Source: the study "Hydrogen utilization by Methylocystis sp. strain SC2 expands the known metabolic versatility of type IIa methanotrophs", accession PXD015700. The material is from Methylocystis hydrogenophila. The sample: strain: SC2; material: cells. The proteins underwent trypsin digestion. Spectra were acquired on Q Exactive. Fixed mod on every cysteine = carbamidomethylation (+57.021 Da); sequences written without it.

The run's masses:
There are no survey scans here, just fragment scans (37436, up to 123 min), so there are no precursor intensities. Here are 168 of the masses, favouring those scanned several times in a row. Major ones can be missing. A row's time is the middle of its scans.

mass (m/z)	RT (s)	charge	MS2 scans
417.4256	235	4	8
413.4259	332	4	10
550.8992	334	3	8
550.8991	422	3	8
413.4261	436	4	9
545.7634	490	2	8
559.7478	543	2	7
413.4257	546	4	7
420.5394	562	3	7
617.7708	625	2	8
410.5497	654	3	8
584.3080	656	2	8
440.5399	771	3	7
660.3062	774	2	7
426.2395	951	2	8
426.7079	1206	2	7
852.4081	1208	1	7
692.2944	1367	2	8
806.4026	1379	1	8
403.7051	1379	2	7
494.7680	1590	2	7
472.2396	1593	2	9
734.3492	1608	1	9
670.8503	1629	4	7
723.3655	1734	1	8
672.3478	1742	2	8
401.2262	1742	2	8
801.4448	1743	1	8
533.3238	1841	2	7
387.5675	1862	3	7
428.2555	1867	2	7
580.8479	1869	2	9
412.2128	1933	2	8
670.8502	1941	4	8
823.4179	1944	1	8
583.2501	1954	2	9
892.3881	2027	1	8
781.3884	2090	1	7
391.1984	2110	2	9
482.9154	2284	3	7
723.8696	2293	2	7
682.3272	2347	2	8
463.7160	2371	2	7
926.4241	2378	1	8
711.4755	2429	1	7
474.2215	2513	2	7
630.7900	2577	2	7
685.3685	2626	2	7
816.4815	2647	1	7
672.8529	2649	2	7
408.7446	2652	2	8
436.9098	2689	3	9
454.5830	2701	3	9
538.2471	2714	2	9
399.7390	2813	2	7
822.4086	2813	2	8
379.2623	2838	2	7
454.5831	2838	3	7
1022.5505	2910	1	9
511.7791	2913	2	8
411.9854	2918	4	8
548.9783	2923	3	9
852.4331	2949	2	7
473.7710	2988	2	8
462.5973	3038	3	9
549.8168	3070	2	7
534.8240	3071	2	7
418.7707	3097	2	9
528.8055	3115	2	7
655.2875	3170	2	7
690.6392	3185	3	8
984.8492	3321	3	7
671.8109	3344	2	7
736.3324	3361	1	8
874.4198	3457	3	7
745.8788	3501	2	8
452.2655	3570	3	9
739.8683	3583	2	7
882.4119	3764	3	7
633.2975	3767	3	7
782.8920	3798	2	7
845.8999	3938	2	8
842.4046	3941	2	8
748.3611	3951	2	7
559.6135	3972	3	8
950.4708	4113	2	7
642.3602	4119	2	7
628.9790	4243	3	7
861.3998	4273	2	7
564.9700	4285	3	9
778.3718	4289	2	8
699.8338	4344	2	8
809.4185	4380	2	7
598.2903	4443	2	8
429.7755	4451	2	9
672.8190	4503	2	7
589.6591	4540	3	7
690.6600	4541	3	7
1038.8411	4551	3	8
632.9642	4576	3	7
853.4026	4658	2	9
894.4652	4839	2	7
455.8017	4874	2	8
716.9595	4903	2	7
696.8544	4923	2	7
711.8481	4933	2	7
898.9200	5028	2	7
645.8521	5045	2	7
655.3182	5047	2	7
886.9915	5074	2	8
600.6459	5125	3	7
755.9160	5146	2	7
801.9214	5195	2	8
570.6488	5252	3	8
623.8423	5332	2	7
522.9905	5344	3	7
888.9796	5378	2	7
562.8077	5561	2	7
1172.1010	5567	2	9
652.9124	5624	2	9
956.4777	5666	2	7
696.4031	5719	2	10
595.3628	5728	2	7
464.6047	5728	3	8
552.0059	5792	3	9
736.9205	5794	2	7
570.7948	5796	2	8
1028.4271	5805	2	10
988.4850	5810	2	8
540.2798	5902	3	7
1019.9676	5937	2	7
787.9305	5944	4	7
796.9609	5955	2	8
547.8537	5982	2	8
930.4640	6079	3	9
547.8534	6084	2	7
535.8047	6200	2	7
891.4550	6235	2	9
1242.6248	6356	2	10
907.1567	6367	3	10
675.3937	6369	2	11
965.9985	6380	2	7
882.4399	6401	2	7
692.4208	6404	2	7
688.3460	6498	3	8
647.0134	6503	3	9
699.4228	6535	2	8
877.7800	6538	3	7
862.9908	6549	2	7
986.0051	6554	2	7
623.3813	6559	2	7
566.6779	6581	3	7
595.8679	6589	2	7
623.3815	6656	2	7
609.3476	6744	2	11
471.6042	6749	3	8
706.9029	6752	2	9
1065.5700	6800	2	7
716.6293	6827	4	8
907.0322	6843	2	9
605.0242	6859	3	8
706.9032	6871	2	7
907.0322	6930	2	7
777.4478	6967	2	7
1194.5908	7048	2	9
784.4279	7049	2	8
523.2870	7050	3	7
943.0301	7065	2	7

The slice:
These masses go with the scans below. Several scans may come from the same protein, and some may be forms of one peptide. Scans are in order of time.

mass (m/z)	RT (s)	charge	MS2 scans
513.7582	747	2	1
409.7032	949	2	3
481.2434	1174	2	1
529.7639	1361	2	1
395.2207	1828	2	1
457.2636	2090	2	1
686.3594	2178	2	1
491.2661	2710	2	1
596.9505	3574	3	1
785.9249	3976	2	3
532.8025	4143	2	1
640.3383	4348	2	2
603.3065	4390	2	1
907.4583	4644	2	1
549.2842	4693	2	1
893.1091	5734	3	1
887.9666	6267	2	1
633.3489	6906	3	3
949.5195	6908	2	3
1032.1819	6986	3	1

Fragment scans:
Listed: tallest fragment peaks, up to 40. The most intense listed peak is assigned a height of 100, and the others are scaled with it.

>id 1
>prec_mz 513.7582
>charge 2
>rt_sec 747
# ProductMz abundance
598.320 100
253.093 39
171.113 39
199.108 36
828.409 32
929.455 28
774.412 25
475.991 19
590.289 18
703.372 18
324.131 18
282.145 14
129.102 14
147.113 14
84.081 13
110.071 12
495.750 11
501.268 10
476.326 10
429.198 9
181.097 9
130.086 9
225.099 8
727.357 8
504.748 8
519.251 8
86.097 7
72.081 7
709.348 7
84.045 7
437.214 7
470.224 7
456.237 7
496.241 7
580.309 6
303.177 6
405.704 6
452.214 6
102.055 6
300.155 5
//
Putative peptide: PTTEPPQEK
Probability correct: 99%
From: DUF1849 family protein (EHO51_11970, A0A3G8M5W7, Methylocystis rosea)
Identified fragments: [(598.320, "y5"), (171.113, "a2"), (199.108, "b2"), (828.409, "y7"), (929.455, "y8"), (282.145, "b3-H2O"), (129.102, "y1-H2O"), (147.113, "y1"), (84.081, "immonium K-NH3"), (501.268, "y4"), (429.198, "b4"), (181.097, "b2-H2O"), (130.086, "y1-NH3"), (727.357, "y6"), (504.748, "precursor-H2O^2+"), (709.348, "y6-H2O"), (84.045, "immonium E-H2O"), (580.309, "y5-H2O"), (405.704, "y7-H2O^2+"), (452.214, "internal EPPQ"), (102.055, "immonium E"), (300.155, "b3")]

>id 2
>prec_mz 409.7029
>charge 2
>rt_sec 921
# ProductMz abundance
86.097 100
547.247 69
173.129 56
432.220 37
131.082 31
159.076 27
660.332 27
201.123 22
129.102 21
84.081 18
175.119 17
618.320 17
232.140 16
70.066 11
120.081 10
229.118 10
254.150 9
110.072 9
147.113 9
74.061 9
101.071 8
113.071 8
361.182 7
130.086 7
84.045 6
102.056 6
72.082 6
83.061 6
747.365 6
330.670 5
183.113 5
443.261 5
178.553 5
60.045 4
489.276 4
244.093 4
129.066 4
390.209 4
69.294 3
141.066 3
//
Putative peptide: ASLDAEGR
Probability correct: 99%
From: Tryptophan synthase alpha chain (trpA, A0ABX6ELJ0, Methylocystis rosea)
Identified fragments: [(86.097, "immonium L/I"), (547.247, "y5"), (173.129, "internal SL-CO"), (432.220, "y4"), (131.082, "a2"), (159.076, "b2"), (660.332, "y6"), (201.123, "internal SL"), (175.119, "y1"), (232.140, "y2"), (229.118, "internal LD"), (254.150, "b3-H2O"), (361.182, "y3"), (84.045, "immonium E-H2O"), (102.056, "immonium E"), (747.365, "y7"), (330.670, "y6^2+"), (183.113, "internal SL-H2O"), (60.045, "immonium S"), (141.066, "b2-H2O")]

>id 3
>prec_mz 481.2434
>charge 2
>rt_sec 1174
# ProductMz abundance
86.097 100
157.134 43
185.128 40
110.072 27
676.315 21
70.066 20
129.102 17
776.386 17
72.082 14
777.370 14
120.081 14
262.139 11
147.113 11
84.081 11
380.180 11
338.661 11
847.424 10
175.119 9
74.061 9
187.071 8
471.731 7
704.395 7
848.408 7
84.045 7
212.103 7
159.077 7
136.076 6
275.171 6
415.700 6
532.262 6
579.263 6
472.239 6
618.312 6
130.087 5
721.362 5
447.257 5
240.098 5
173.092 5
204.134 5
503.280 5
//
Putative peptide: LATPTTDDK
Probability correct: 99%
From: Tryptophan synthase alpha chain (trpA, A0ABX6ELJ0, Methylocystis rosea)
Identified fragments: [(86.097, "immonium L/I"), (157.134, "a2"), (185.128, "b2"), (676.315, "y6"), (70.066, "immonium P"), (129.102, "y1-H2O"), (777.370, "y7"), (262.139, "y2"), (147.113, "y1"), (84.081, "immonium K-NH3"), (380.180, "y7-H2O^2+"), (338.661, "y6^2+"), (74.061, "immonium T"), (848.408, "y8"), (415.700, "y8-H2O^2+"), (579.263, "y5"), (472.239, "precursor-H2O^2+"), (130.087, "y1-NH3"), (173.092, "internal AT")]

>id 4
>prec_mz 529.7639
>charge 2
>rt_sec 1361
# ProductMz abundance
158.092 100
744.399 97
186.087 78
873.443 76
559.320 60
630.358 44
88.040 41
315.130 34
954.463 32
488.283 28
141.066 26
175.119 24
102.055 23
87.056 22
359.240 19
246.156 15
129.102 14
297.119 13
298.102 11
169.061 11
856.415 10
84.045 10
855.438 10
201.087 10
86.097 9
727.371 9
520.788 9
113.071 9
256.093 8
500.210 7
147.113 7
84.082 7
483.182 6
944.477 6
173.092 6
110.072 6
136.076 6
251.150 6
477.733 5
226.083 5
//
Putative peptide: NAENAAELAR
Probability correct: 99%
From: Tryptophan synthase alpha chain (trpA, A0ABX6ELJ0, Methylocystis rosea)
Identified fragments: [(158.092, "a2"), (744.399, "y7"), (186.087, "b2"), (873.443, "y8"), (559.320, "y5"), (630.358, "y6"), (315.130, "b3"), (488.283, "y4"), (175.119, "y1"), (102.055, "immonium E"), (87.056, "a1"), (359.240, "y3"), (246.156, "y2"), (297.119, "b3-H2O"), (298.102, "b3-NH3"), (169.061, "b2-NH3"), (856.415, "y8-NH3"), (84.045, "immonium E-H2O"), (855.438, "y8-H2O"), (201.087, "internal AE"), (86.097, "immonium L/I"), (727.371, "y7-NH3"), (500.210, "b5"), (483.182, "b5-NH3"), (944.477, "y9"), (173.092, "internal AE-CO")]

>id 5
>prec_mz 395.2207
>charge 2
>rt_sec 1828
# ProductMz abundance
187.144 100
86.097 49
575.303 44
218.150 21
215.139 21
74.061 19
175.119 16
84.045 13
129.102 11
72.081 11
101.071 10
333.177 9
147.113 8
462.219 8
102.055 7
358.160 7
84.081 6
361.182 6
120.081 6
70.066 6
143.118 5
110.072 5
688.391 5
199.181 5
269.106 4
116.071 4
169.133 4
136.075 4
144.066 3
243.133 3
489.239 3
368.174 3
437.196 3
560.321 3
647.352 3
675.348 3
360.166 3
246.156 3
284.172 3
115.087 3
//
Putative peptide: TLLEDAK
Probability correct: 99%
From: a variant or close relative of C-type cytochrome (F7D13_14950, A0ABX6ELD8, Methylocystis rosea)
Identified fragments: [(187.144, "a2"), (86.097, "immonium L/I"), (575.303, "y5"), (218.150, "y2"), (215.139, "b2"), (74.061, "a1"), (84.045, "immonium E-H2O"), (129.102, "y1-H2O"), (333.177, "y3"), (147.113, "y1"), (462.219, "y4"), (102.055, "immonium E"), (358.160, "internal LED"), (84.081, "immonium K-NH3"), (688.391, "y6"), (243.133, "internal LE")]

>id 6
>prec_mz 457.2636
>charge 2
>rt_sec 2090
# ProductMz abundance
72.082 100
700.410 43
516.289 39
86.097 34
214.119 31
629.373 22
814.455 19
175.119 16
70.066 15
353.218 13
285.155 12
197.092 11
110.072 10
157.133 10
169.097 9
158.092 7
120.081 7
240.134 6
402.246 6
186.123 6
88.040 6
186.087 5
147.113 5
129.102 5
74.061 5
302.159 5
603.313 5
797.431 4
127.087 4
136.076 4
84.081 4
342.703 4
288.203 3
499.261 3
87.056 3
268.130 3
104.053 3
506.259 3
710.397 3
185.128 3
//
Putative peptide: VNALNNIR
Probability correct: 99%
From: DUF1849 family protein (EHO51_11970, A0A3G8M5W7, Methylocystis rosea)
Identified fragments: [(72.082, "immonium V"), (700.410, "y6"), (516.289, "y4"), (86.097, "immonium L/I"), (214.119, "b2"), (629.373, "y5"), (814.455, "y7"), (175.119, "y1"), (285.155, "b3"), (197.092, "b2-NH3"), (157.133, "internal AL-CO"), (158.092, "y1-NH3"), (402.246, "y3"), (186.123, "a2"), (186.087, "internal NA"), (797.431, "y7-NH3"), (288.203, "y2"), (499.261, "y4-NH3"), (87.056, "immonium N"), (268.130, "b3-NH3"), (185.128, "internal AL")]

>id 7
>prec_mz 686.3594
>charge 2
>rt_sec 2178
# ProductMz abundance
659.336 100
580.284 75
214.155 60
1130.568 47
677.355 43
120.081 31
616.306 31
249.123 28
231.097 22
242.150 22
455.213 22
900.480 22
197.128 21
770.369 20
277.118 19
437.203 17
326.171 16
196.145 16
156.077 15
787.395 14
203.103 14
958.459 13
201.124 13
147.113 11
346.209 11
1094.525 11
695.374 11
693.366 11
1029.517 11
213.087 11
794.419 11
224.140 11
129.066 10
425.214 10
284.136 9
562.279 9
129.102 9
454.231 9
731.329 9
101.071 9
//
Putative peptide: QITELQPSEGAAK
Probability correct: 99%
From: DUF1849 family protein (EHO51_11970, A0A3G8M5W7, Methylocystis rosea)
Identified fragments: [(659.336, "y7"), (214.155, "a2"), (1130.568, "y11"), (677.355, "precursor-H2O^2+"), (231.097, "internal TE"), (242.150, "b2"), (455.213, "b4-NH3"), (900.480, "y9"), (770.369, "y8-NH3"), (326.171, "b3-NH3"), (787.395, "y8"), (203.103, "internal TE-CO"), (201.124, "y2-NH3"), (147.113, "y1"), (346.209, "y4"), (695.374, "b6-H2O"), (1029.517, "y10"), (213.087, "internal TE-H2O"), (224.140, "b2-H2O"), (129.066, "internal GA"), (562.279, "y6"), (129.102, "y1-H2O"), (454.231, "b4-H2O"), (101.071, "a1")]

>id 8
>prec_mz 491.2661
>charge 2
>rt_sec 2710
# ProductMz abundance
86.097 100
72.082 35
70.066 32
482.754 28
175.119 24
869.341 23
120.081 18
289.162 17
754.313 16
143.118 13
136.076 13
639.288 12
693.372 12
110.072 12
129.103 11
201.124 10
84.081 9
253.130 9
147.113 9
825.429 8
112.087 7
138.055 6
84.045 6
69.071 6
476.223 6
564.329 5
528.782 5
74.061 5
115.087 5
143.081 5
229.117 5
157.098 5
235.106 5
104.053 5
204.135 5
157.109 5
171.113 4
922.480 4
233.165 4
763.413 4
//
Putative peptide: RLFFENR
Probability correct: 95%
From: C-type cytochrome (F7D13_14950, A0ABX6ELD8, Methylocystis rosea)
Identified fragments: [(86.097, "immonium L/I"), (482.754, "precursor-NH3^2+"), (175.119, "y1"), (120.081, "immonium F"), (289.162, "y2"), (693.372, "b5"), (825.429, "y6"), (112.087, "immonium R-NH3"), (84.045, "immonium E-H2O"), (564.329, "b4"), (157.109, "y1-H2O")]

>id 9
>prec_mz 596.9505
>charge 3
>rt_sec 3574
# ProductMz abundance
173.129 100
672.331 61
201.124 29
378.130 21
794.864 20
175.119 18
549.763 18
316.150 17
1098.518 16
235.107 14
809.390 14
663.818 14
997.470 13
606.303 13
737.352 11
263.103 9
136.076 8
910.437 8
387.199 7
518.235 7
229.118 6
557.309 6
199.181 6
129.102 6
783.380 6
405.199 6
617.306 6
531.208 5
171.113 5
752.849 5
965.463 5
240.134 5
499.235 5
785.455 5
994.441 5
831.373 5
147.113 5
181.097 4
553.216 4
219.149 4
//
Putative peptide: SLDFDITSTHPSTPDR
Probability correct: 99%
From: M48 family metalloprotease (F7D13_16125, A0ABX6ELP9, Methylocystis rosea)
Identified fragments: [(173.129, "a2"), (672.331, "y6"), (201.124, "b2"), (378.130, "internal DFD"), (794.864, "y14^2+"), (175.119, "y1"), (549.763, "y10^2+"), (316.150, "b3"), (1098.518, "y10"), (235.107, "internal DF-CO"), (809.390, "y7"), (663.818, "y12^2+"), (997.470, "y9"), (606.303, "y11^2+"), (737.352, "y13^2+"), (263.103, "internal DF"), (910.437, "y8"), (387.199, "y3"), (229.118, "internal LD"), (405.199, "y7^2+"), (499.235, "y9^2+")]

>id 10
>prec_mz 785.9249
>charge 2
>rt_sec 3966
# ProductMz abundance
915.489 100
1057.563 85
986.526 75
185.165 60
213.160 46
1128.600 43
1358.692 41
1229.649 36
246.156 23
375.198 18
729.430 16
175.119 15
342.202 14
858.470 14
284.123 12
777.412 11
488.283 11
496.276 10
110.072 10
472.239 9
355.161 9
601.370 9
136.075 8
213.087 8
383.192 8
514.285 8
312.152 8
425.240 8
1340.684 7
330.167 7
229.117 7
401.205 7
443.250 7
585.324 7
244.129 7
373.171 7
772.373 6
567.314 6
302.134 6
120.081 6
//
Putative peptide: IVETAAAGEQLLEAR
Probability correct: 99%
From: DUF1849 family protein (EHO51_11970, A0A3G8M5W7, Methylocystis rosea)
Identified fragments: [(915.489, "y8"), (1057.563, "y10"), (986.526, "y9"), (185.165, "a2"), (213.160, "b2"), (1128.600, "y11"), (1358.692, "y13"), (1229.649, "y12"), (246.156, "y2"), (375.198, "y3"), (729.430, "y6"), (175.119, "y1"), (342.202, "b3"), (858.470, "y7"), (284.123, "internal ETA-H2O"), (777.412, "precursor-NH3^2+"), (488.283, "y4"), (496.276, "b5-H2O"), (601.370, "y5"), (514.285, "b5"), (425.240, "b4-H2O"), (1340.684, "y13-H2O"), (330.167, "internal VET"), (229.117, "internal VE"), (401.205, "internal VETA"), (443.250, "b4"), (585.324, "b6"), (244.129, "internal TAA"), (373.171, "internal ETAA"), (567.314, "b6-H2O"), (302.134, "internal ETA")]

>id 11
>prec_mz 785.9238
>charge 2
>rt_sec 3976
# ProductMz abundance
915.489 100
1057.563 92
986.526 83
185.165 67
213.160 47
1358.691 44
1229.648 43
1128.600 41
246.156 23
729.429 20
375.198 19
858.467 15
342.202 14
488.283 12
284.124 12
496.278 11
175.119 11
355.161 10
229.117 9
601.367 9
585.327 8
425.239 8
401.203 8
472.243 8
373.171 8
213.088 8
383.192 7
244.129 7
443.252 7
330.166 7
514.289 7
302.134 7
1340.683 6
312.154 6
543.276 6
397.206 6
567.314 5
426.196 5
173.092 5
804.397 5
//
Same precursor as scan 10 and at about the same time. Recurring here: that scan's y6, y7, y8, y9, y10, y11, y12 and y13.
Putative peptide: IVETAAAGEQLLEAR
Probability correct: 99%
From: DUF1849 family protein (EHO51_11970, A0A3G8M5W7, Methylocystis rosea)
Identified fragments: [(915.489, "y8"), (1057.563, "y10"), (986.526, "y9"), (185.165, "a2"), (213.160, "b2"), (1358.691, "y13"), (1229.648, "y12"), (1128.600, "y11"), (246.156, "y2"), (729.429, "y6"), (375.198, "y3"), (858.467, "y7"), (342.202, "b3"), (488.283, "y4"), (284.124, "internal ETA-H2O"), (496.278, "b5-H2O"), (175.119, "y1"), (229.117, "internal VE"), (601.367, "y5"), (585.327, "b6"), (425.239, "b4-H2O"), (401.203, "internal VETA"), (373.171, "internal ETAA"), (244.129, "internal TAA"), (443.252, "b4"), (330.166, "internal VET"), (514.289, "b5"), (302.134, "internal ETA"), (1340.683, "y13-H2O"), (312.154, "internal VET-H2O"), (567.314, "b6-H2O"), (173.092, "internal TA")]

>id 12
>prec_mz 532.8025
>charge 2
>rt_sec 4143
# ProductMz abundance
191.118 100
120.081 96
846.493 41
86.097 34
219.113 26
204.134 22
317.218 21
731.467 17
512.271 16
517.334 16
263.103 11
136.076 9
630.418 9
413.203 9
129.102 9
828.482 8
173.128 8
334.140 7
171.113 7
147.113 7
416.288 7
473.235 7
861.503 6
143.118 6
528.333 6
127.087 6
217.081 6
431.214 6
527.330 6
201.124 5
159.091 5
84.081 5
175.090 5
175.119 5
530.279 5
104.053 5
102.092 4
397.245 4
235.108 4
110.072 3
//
Putative peptide: AFDTLTVIGK
Probability correct: 99%
From: DUF1849 family protein (EHO51_11970, A0A3G8M5W7, Methylocystis rosea)
Identified fragments: [(191.118, "a2"), (120.081, "immonium F"), (846.493, "y8"), (86.097, "immonium L/I"), (219.113, "b2"), (204.134, "y2"), (317.218, "y3"), (731.467, "y7"), (517.334, "y5"), (263.103, "internal FD"), (630.418, "y6"), (129.102, "y1-H2O"), (828.482, "y8-H2O"), (173.128, "internal TV-CO"), (334.140, "b3"), (171.113, "internal IG"), (147.113, "y1"), (416.288, "y4"), (143.118, "internal IG-CO"), (217.081, "internal DT"), (431.214, "internal DTLT"), (201.124, "internal TV"), (84.081, "immonium K-NH3"), (235.108, "internal FD-CO")]

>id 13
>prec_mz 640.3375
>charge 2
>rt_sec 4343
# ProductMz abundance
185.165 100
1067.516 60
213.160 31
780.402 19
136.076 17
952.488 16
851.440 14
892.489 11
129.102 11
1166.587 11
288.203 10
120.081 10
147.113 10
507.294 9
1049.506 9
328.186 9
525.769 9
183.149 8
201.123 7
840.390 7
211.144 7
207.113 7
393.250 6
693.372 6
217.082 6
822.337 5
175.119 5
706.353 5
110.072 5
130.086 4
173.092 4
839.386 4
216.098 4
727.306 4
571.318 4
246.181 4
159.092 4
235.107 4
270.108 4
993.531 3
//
Putative peptide: IVDTASWNFVK
Probability correct: 99%
From: Uncharacterized protein (EHO51_10740, A0A3G8M7L3, Methylocystis rosea)
Identified fragments: [(185.165, "a2"), (1067.516, "y9"), (213.160, "b2"), (780.402, "y6"), (952.488, "y8"), (851.440, "y7"), (129.102, "y1-H2O"), (1166.587, "y10"), (120.081, "immonium F"), (147.113, "y1"), (507.294, "y4"), (1049.506, "y9-H2O"), (328.186, "b3"), (393.250, "y3"), (693.372, "y5"), (217.082, "internal DT"), (130.086, "y1-NH3"), (173.092, "internal TA"), (246.181, "y2"), (159.092, "immonium W")]

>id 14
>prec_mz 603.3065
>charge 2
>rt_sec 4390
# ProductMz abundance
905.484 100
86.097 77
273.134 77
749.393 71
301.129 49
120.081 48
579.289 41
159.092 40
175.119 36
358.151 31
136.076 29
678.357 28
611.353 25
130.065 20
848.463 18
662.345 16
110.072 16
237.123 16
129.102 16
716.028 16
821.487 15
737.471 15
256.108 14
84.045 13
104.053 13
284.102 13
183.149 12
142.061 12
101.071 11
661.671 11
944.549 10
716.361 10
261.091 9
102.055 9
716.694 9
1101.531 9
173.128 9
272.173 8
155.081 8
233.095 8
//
Putative peptide: NWGVAVGAFER
Probability correct: 99%
From: C-type cytochrome (F7D13_14950, A0ABX6ELD8, Methylocystis rosea)
Identified fragments: [(905.484, "y9"), (273.134, "a2"), (749.393, "y7"), (301.129, "b2"), (120.081, "immonium F"), (579.289, "y5"), (159.092, "immonium W"), (175.119, "y1"), (358.151, "b3"), (678.357, "y6"), (848.463, "y8"), (84.045, "immonium E-H2O"), (284.102, "b2-NH3"), (102.055, "immonium E")]

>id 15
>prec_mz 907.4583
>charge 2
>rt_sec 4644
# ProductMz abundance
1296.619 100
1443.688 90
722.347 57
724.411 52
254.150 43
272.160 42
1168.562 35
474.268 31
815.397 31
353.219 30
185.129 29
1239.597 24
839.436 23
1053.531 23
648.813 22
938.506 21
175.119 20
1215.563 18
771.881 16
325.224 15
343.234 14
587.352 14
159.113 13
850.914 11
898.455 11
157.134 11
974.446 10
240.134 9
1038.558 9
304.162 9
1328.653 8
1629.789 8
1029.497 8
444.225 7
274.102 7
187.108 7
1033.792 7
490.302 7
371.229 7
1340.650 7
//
Putative peptide: LASVFGADDVDHLGLER
Probability correct: 99%
From: a variant or close relative of ABC transporter ATP-binding protein (F7D13_08475, A0ABX6EHF4, Methylocystis rosea)
Identified fragments: [(1296.619, "y12"), (1443.688, "y13"), (722.347, "y13^2+"), (724.411, "y6"), (254.150, "b3-H2O"), (272.160, "b3"), (1168.562, "y10"), (474.268, "y4"), (815.397, "y15^2+"), (353.219, "b4-H2O"), (185.129, "b2"), (1239.597, "y11"), (839.436, "y7"), (1053.531, "y9"), (648.813, "y12^2+"), (938.506, "y8"), (175.119, "y1"), (771.881, "y14^2+"), (343.234, "a4"), (587.352, "y5"), (159.113, "internal SV-CO"), (850.914, "y16^2+"), (898.455, "precursor-H2O^2+"), (157.134, "a2"), (304.162, "y2"), (1629.789, "y15"), (187.108, "internal SV"), (371.229, "b4"), (1340.650, "b13")]

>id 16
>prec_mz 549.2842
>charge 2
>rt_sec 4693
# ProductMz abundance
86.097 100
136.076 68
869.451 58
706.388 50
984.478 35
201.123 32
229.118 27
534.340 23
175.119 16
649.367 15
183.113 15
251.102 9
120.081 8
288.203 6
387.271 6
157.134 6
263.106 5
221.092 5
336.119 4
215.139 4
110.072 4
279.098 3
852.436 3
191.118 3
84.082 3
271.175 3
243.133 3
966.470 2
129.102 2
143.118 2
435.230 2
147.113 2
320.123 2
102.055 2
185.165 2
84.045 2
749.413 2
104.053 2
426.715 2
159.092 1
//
Putative peptide: LDYGDFVLR
Probability correct: 99%
From: DUF1849 family protein (EHO51_11970, A0A3G8M5W7, Methylocystis rosea)
Identified fragments: [(86.097, "immonium L/I"), (136.076, "immonium Y"), (869.451, "y7"), (706.388, "y6"), (984.478, "y8"), (201.123, "a2"), (229.118, "b2"), (534.340, "y4"), (175.119, "y1"), (649.367, "y5"), (251.102, "internal DY-CO"), (120.081, "immonium F"), (288.203, "y2"), (387.271, "y3"), (221.092, "internal YG"), (336.119, "internal DYG"), (279.098, "internal DY"), (271.175, "y2-NH3"), (966.470, "y8-H2O"), (435.230, "y7^2+"), (320.123, "internal GDF"), (426.715, "y7-NH3^2+")]

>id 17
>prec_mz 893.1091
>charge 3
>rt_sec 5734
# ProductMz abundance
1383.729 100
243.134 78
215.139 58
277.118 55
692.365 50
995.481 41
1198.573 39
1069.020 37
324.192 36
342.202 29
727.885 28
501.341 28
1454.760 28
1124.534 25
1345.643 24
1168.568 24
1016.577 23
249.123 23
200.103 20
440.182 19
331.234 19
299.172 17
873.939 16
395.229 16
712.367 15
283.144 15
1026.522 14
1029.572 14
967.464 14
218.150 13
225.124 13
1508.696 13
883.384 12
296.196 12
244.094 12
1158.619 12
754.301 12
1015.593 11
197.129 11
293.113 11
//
Putative peptide: ELVAQFGGEYEAPGAEHYLDGILAK
Probability correct: 99%
From: M48 family metalloprotease (F7D13_16125, A0ABX6ELP9, Methylocystis rosea)
Identified fragments: [(1383.729, "y13"), (243.134, "b2"), (215.139, "a2"), (692.365, "y13^2+"), (995.481, "y19^2+"), (1069.020, "y20^2+"), (324.192, "b3-H2O"), (342.202, "b3"), (727.885, "y14^2+"), (501.341, "y5"), (1454.760, "y14"), (1124.534, "y21-NH3^2+"), (1168.568, "y22^2+"), (200.103, "internal AQ"), (331.234, "y3"), (299.172, "internal VAQ"), (873.939, "y16^2+"), (395.229, "b4-H2O"), (1029.572, "y9"), (218.150, "y2"), (225.124, "b2-H2O"), (244.094, "internal GGE"), (1158.619, "y10"), (293.113, "internal EY")]
Further peaks fit a co-eluting peptide: FEYFGDSQVAFEAFK (2+, m/z 892.91): b2 277.118, b3 440.182, y6 712.367, y9 1026.522, y11 1198.573, y12 1345.643, y13 1508.696

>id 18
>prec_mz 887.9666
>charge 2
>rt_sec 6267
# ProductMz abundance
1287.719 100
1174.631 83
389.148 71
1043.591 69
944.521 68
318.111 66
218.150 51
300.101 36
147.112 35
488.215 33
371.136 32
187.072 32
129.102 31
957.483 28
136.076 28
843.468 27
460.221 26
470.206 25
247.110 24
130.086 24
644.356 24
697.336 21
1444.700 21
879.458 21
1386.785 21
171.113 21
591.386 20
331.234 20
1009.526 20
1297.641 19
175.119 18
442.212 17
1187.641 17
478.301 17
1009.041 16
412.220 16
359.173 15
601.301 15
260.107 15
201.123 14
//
Putative peptide: EGMAVLMVTHDLFLAK
Probability correct: 99%
From: ABC transporter ATP-binding protein (F7D13_08475, A0ABX6EHF4, Methylocystis rosea)
Identified fragments: [(1287.719, "y11"), (1174.631, "y10"), (389.148, "b4"), (1043.591, "y9"), (944.521, "y8"), (318.111, "b3"), (218.150, "y2"), (300.101, "b3-H2O"), (147.112, "y1"), (488.215, "b5"), (371.136, "b4-H2O"), (187.072, "b2"), (129.102, "y1-H2O"), (843.468, "y7"), (460.221, "a5"), (470.206, "b5-H2O"), (130.086, "y1-NH3"), (644.356, "y11^2+"), (1444.700, "b13"), (879.458, "precursor-NH3^2+"), (1386.785, "y12"), (171.113, "internal AV"), (591.386, "y5"), (331.234, "y3"), (1297.641, "b12"), (478.301, "y4"), (359.173, "internal GMAV"), (601.301, "b6"), (260.107, "internal GMA"), (201.123, "y2-NH3")]

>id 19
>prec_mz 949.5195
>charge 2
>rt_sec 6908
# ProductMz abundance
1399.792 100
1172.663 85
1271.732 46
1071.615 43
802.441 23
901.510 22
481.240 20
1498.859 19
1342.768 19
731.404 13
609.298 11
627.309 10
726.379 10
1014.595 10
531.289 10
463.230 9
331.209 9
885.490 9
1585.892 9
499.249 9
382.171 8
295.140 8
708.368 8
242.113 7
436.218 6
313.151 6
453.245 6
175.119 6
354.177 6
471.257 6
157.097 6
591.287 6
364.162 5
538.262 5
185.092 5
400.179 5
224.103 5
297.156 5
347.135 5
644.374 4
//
Putative peptide: AGPSSVGAVTGLVASIAEGVR
Probability correct: 99%
From: Tryptophan synthase alpha chain (trpA, A0ABX6ELJ0, Methylocystis rosea)
Identified fragments: [(1399.792, "y15"), (1172.663, "y12"), (1271.732, "y13"), (1071.615, "y11"), (802.441, "y8"), (901.510, "y9"), (481.240, "b6-H2O"), (1498.859, "y16"), (1342.768, "y14"), (731.404, "y7"), (609.298, "b8-H2O"), (627.309, "b8"), (726.379, "b9"), (1014.595, "y10"), (531.289, "y5"), (331.209, "y3"), (885.490, "y19^2+"), (1585.892, "y17"), (499.249, "b6"), (382.171, "b5-H2O"), (295.140, "b4-H2O"), (708.368, "b9-H2O"), (242.113, "internal GPS"), (313.151, "b4"), (175.119, "y1"), (471.257, "a6"), (157.097, "internal VG"), (538.262, "b7-H2O"), (185.092, "internal PS"), (400.179, "b5"), (224.103, "internal GPS-H2O"), (644.374, "y6")]

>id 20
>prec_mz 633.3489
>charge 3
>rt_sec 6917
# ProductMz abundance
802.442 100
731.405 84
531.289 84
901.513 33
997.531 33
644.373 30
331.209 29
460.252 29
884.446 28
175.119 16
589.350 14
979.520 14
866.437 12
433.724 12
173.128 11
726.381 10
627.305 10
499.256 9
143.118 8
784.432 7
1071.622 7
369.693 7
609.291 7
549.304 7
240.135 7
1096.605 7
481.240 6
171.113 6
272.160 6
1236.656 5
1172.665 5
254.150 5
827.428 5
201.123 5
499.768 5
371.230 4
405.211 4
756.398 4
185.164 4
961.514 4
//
Same neutral mass as scan 19, in a different charge state and at about the same time. Recurring here: that scan's y3, y5, y6, y7, y8, y9, y11 and y12.
Putative peptide: AGPSSVGAVTGLVASIAEGVR
Probability correct: 99%
From: Tryptophan synthase alpha chain (trpA, A0ABX6ELJ0, Methylocystis rosea)
Identified fragments: [(802.442, "y8"), (731.405, "y7"), (531.289, "y5"), (901.513, "y9"), (997.531, "b12"), (644.373, "y6"), (331.209, "y3"), (460.252, "y4"), (884.446, "b11"), (175.119, "y1"), (979.520, "b12-H2O"), (866.437, "b11-H2O"), (173.128, "internal VT-CO"), (726.381, "b9"), (627.305, "b8"), (499.256, "b6"), (143.118, "internal AV-CO"), (784.432, "y8-H2O"), (1071.622, "y11"), (1096.605, "b13"), (481.240, "b6-H2O"), (171.113, "internal AV"), (272.160, "internal AVT"), (1236.656, "b15-H2O"), (1172.665, "y12"), (254.150, "internal AVT-H2O"), (827.428, "b10"), (201.123, "internal VT"), (371.230, "internal VTGL")]

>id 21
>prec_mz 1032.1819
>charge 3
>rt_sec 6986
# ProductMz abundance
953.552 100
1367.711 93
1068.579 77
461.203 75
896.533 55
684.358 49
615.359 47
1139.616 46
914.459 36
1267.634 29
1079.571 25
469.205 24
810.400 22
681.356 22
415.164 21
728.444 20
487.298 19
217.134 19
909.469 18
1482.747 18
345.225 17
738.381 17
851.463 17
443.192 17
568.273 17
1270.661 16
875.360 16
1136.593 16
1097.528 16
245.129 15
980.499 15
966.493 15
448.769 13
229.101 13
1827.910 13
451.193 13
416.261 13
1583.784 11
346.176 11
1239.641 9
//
Putative peptide: GLPGAGADVIEVGMPFTDPMADGPAIQAAGLR
Probability correct: 99%
From: Tryptophan synthase alpha chain (trpA, A0ABX6ELJ0, Methylocystis rosea)
Identified fragments: [(953.552, "y10"), (1367.711, "y14"), (1068.579, "y11"), (461.203, "internal PFTD"), (896.533, "y9"), (684.358, "y14^2+"), (615.359, "y6"), (1139.616, "y12"), (914.459, "y18^2+"), (1267.634, "b14"), (1079.571, "b12"), (469.205, "internal PGAGAD"), (415.164, "internal DPMA"), (728.444, "y7"), (487.298, "y5"), (217.134, "internal PF-CO"), (1482.747, "y15"), (345.225, "y3"), (738.381, "b9"), (851.463, "b10"), (1270.661, "y13"), (1136.593, "b13"), (245.129, "internal PF"), (980.499, "b11"), (448.769, "y9^2+"), (229.101, "internal MP"), (1827.910, "y18"), (416.261, "y4"), (1583.784, "y16"), (346.176, "internal PFT"), (1239.641, "a14")]

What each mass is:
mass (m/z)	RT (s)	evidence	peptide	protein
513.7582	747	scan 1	PTTEPPQEK	DUF1849 family protein (A0A3G8M5W7)
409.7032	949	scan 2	ASLDAEGR	trpA
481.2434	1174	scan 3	LATPTTDDK	trpA
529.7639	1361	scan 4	NAENAAELAR	trpA
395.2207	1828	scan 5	TLLEDAK	a variant or close relative of C-type cytochrome (A0ABX6ELD8)
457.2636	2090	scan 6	VNALNNIR	DUF1849 family protein (A0A3G8M5W7)
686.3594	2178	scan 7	QITELQPSEGAAK	DUF1849 family protein (A0A3G8M5W7)
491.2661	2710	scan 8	RLFFENR	C-type cytochrome (A0ABX6ELD8)
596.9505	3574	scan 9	SLDFDITSTHPSTPDR	M48 family metalloprotease (A0ABX6ELP9)
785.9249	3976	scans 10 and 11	IVETAAAGEQLLEAR	DUF1849 family protein (A0A3G8M5W7)
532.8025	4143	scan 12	AFDTLTVIGK	DUF1849 family protein (A0A3G8M5W7)
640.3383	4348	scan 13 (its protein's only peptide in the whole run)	IVDTASWNFVK	Uncharacterized protein (A0A3G8M7L3) (rests on one peptide)
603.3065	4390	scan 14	NWGVAVGAFER	C-type cytochrome (A0ABX6ELD8)
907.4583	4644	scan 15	LASVFGADDVDHLGLER	a variant or close relative of ABC transporter ATP-binding protein (A0ABX6EHF4)
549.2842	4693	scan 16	LDYGDFVLR	DUF1849 family protein (A0A3G8M5W7)
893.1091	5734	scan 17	ELVAQFGGEYEAPGAEHYLDGILAK	M48 family metalloprotease (A0ABX6ELP9)
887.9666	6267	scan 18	EGMAVLMVTHDLFLAK	ABC transporter ATP-binding protein (A0ABX6EHF4)
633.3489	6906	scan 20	AGPSSVGAVTGLVASIAEGVR	trpA
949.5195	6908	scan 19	AGPSSVGAVTGLVASIAEGVR	trpA
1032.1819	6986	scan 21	GLPGAGADVIEVGMPFTDPMADGPAIQAAGLR	trpA

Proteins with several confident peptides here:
- Scans 1, 6, 7, 10, 11, 12 and 16: 6 peptides of DUF1849 family protein (EHO51_11970, A0A3G8M5W7, Methylocystis rosea). These scans cover residues 73-85, 158-172, 183-201, 205-212 and 249-257 of its 273 residues.
- Scans 2, 3, 4, 19, 20 and 21: 5 peptides of Tryptophan synthase alpha chain (trpA, A0ABX6ELJ0, Methylocystis rosea). These scans cover residues 40-71, 154-162, 217-226 and 243-271 of its 288 residues.
- Scans 5, 8 and 14: 3 peptides of C-type cytochrome (F7D13_14950, A0ABX6ELD8, Methylocystis rosea) or of its close relatives.
- Scans 9 and 17: 2 peptides of M48 family metalloprotease (F7D13_16125, A0ABX6ELP9, Methylocystis rosea). These scans cover residues 59-83 and 237-252 of its 489 residues.
- Scans 15 and 18: 2 peptides of ABC transporter ATP-binding protein (F7D13_08475, A0ABX6EHF4, Methylocystis rosea) or of its close relatives.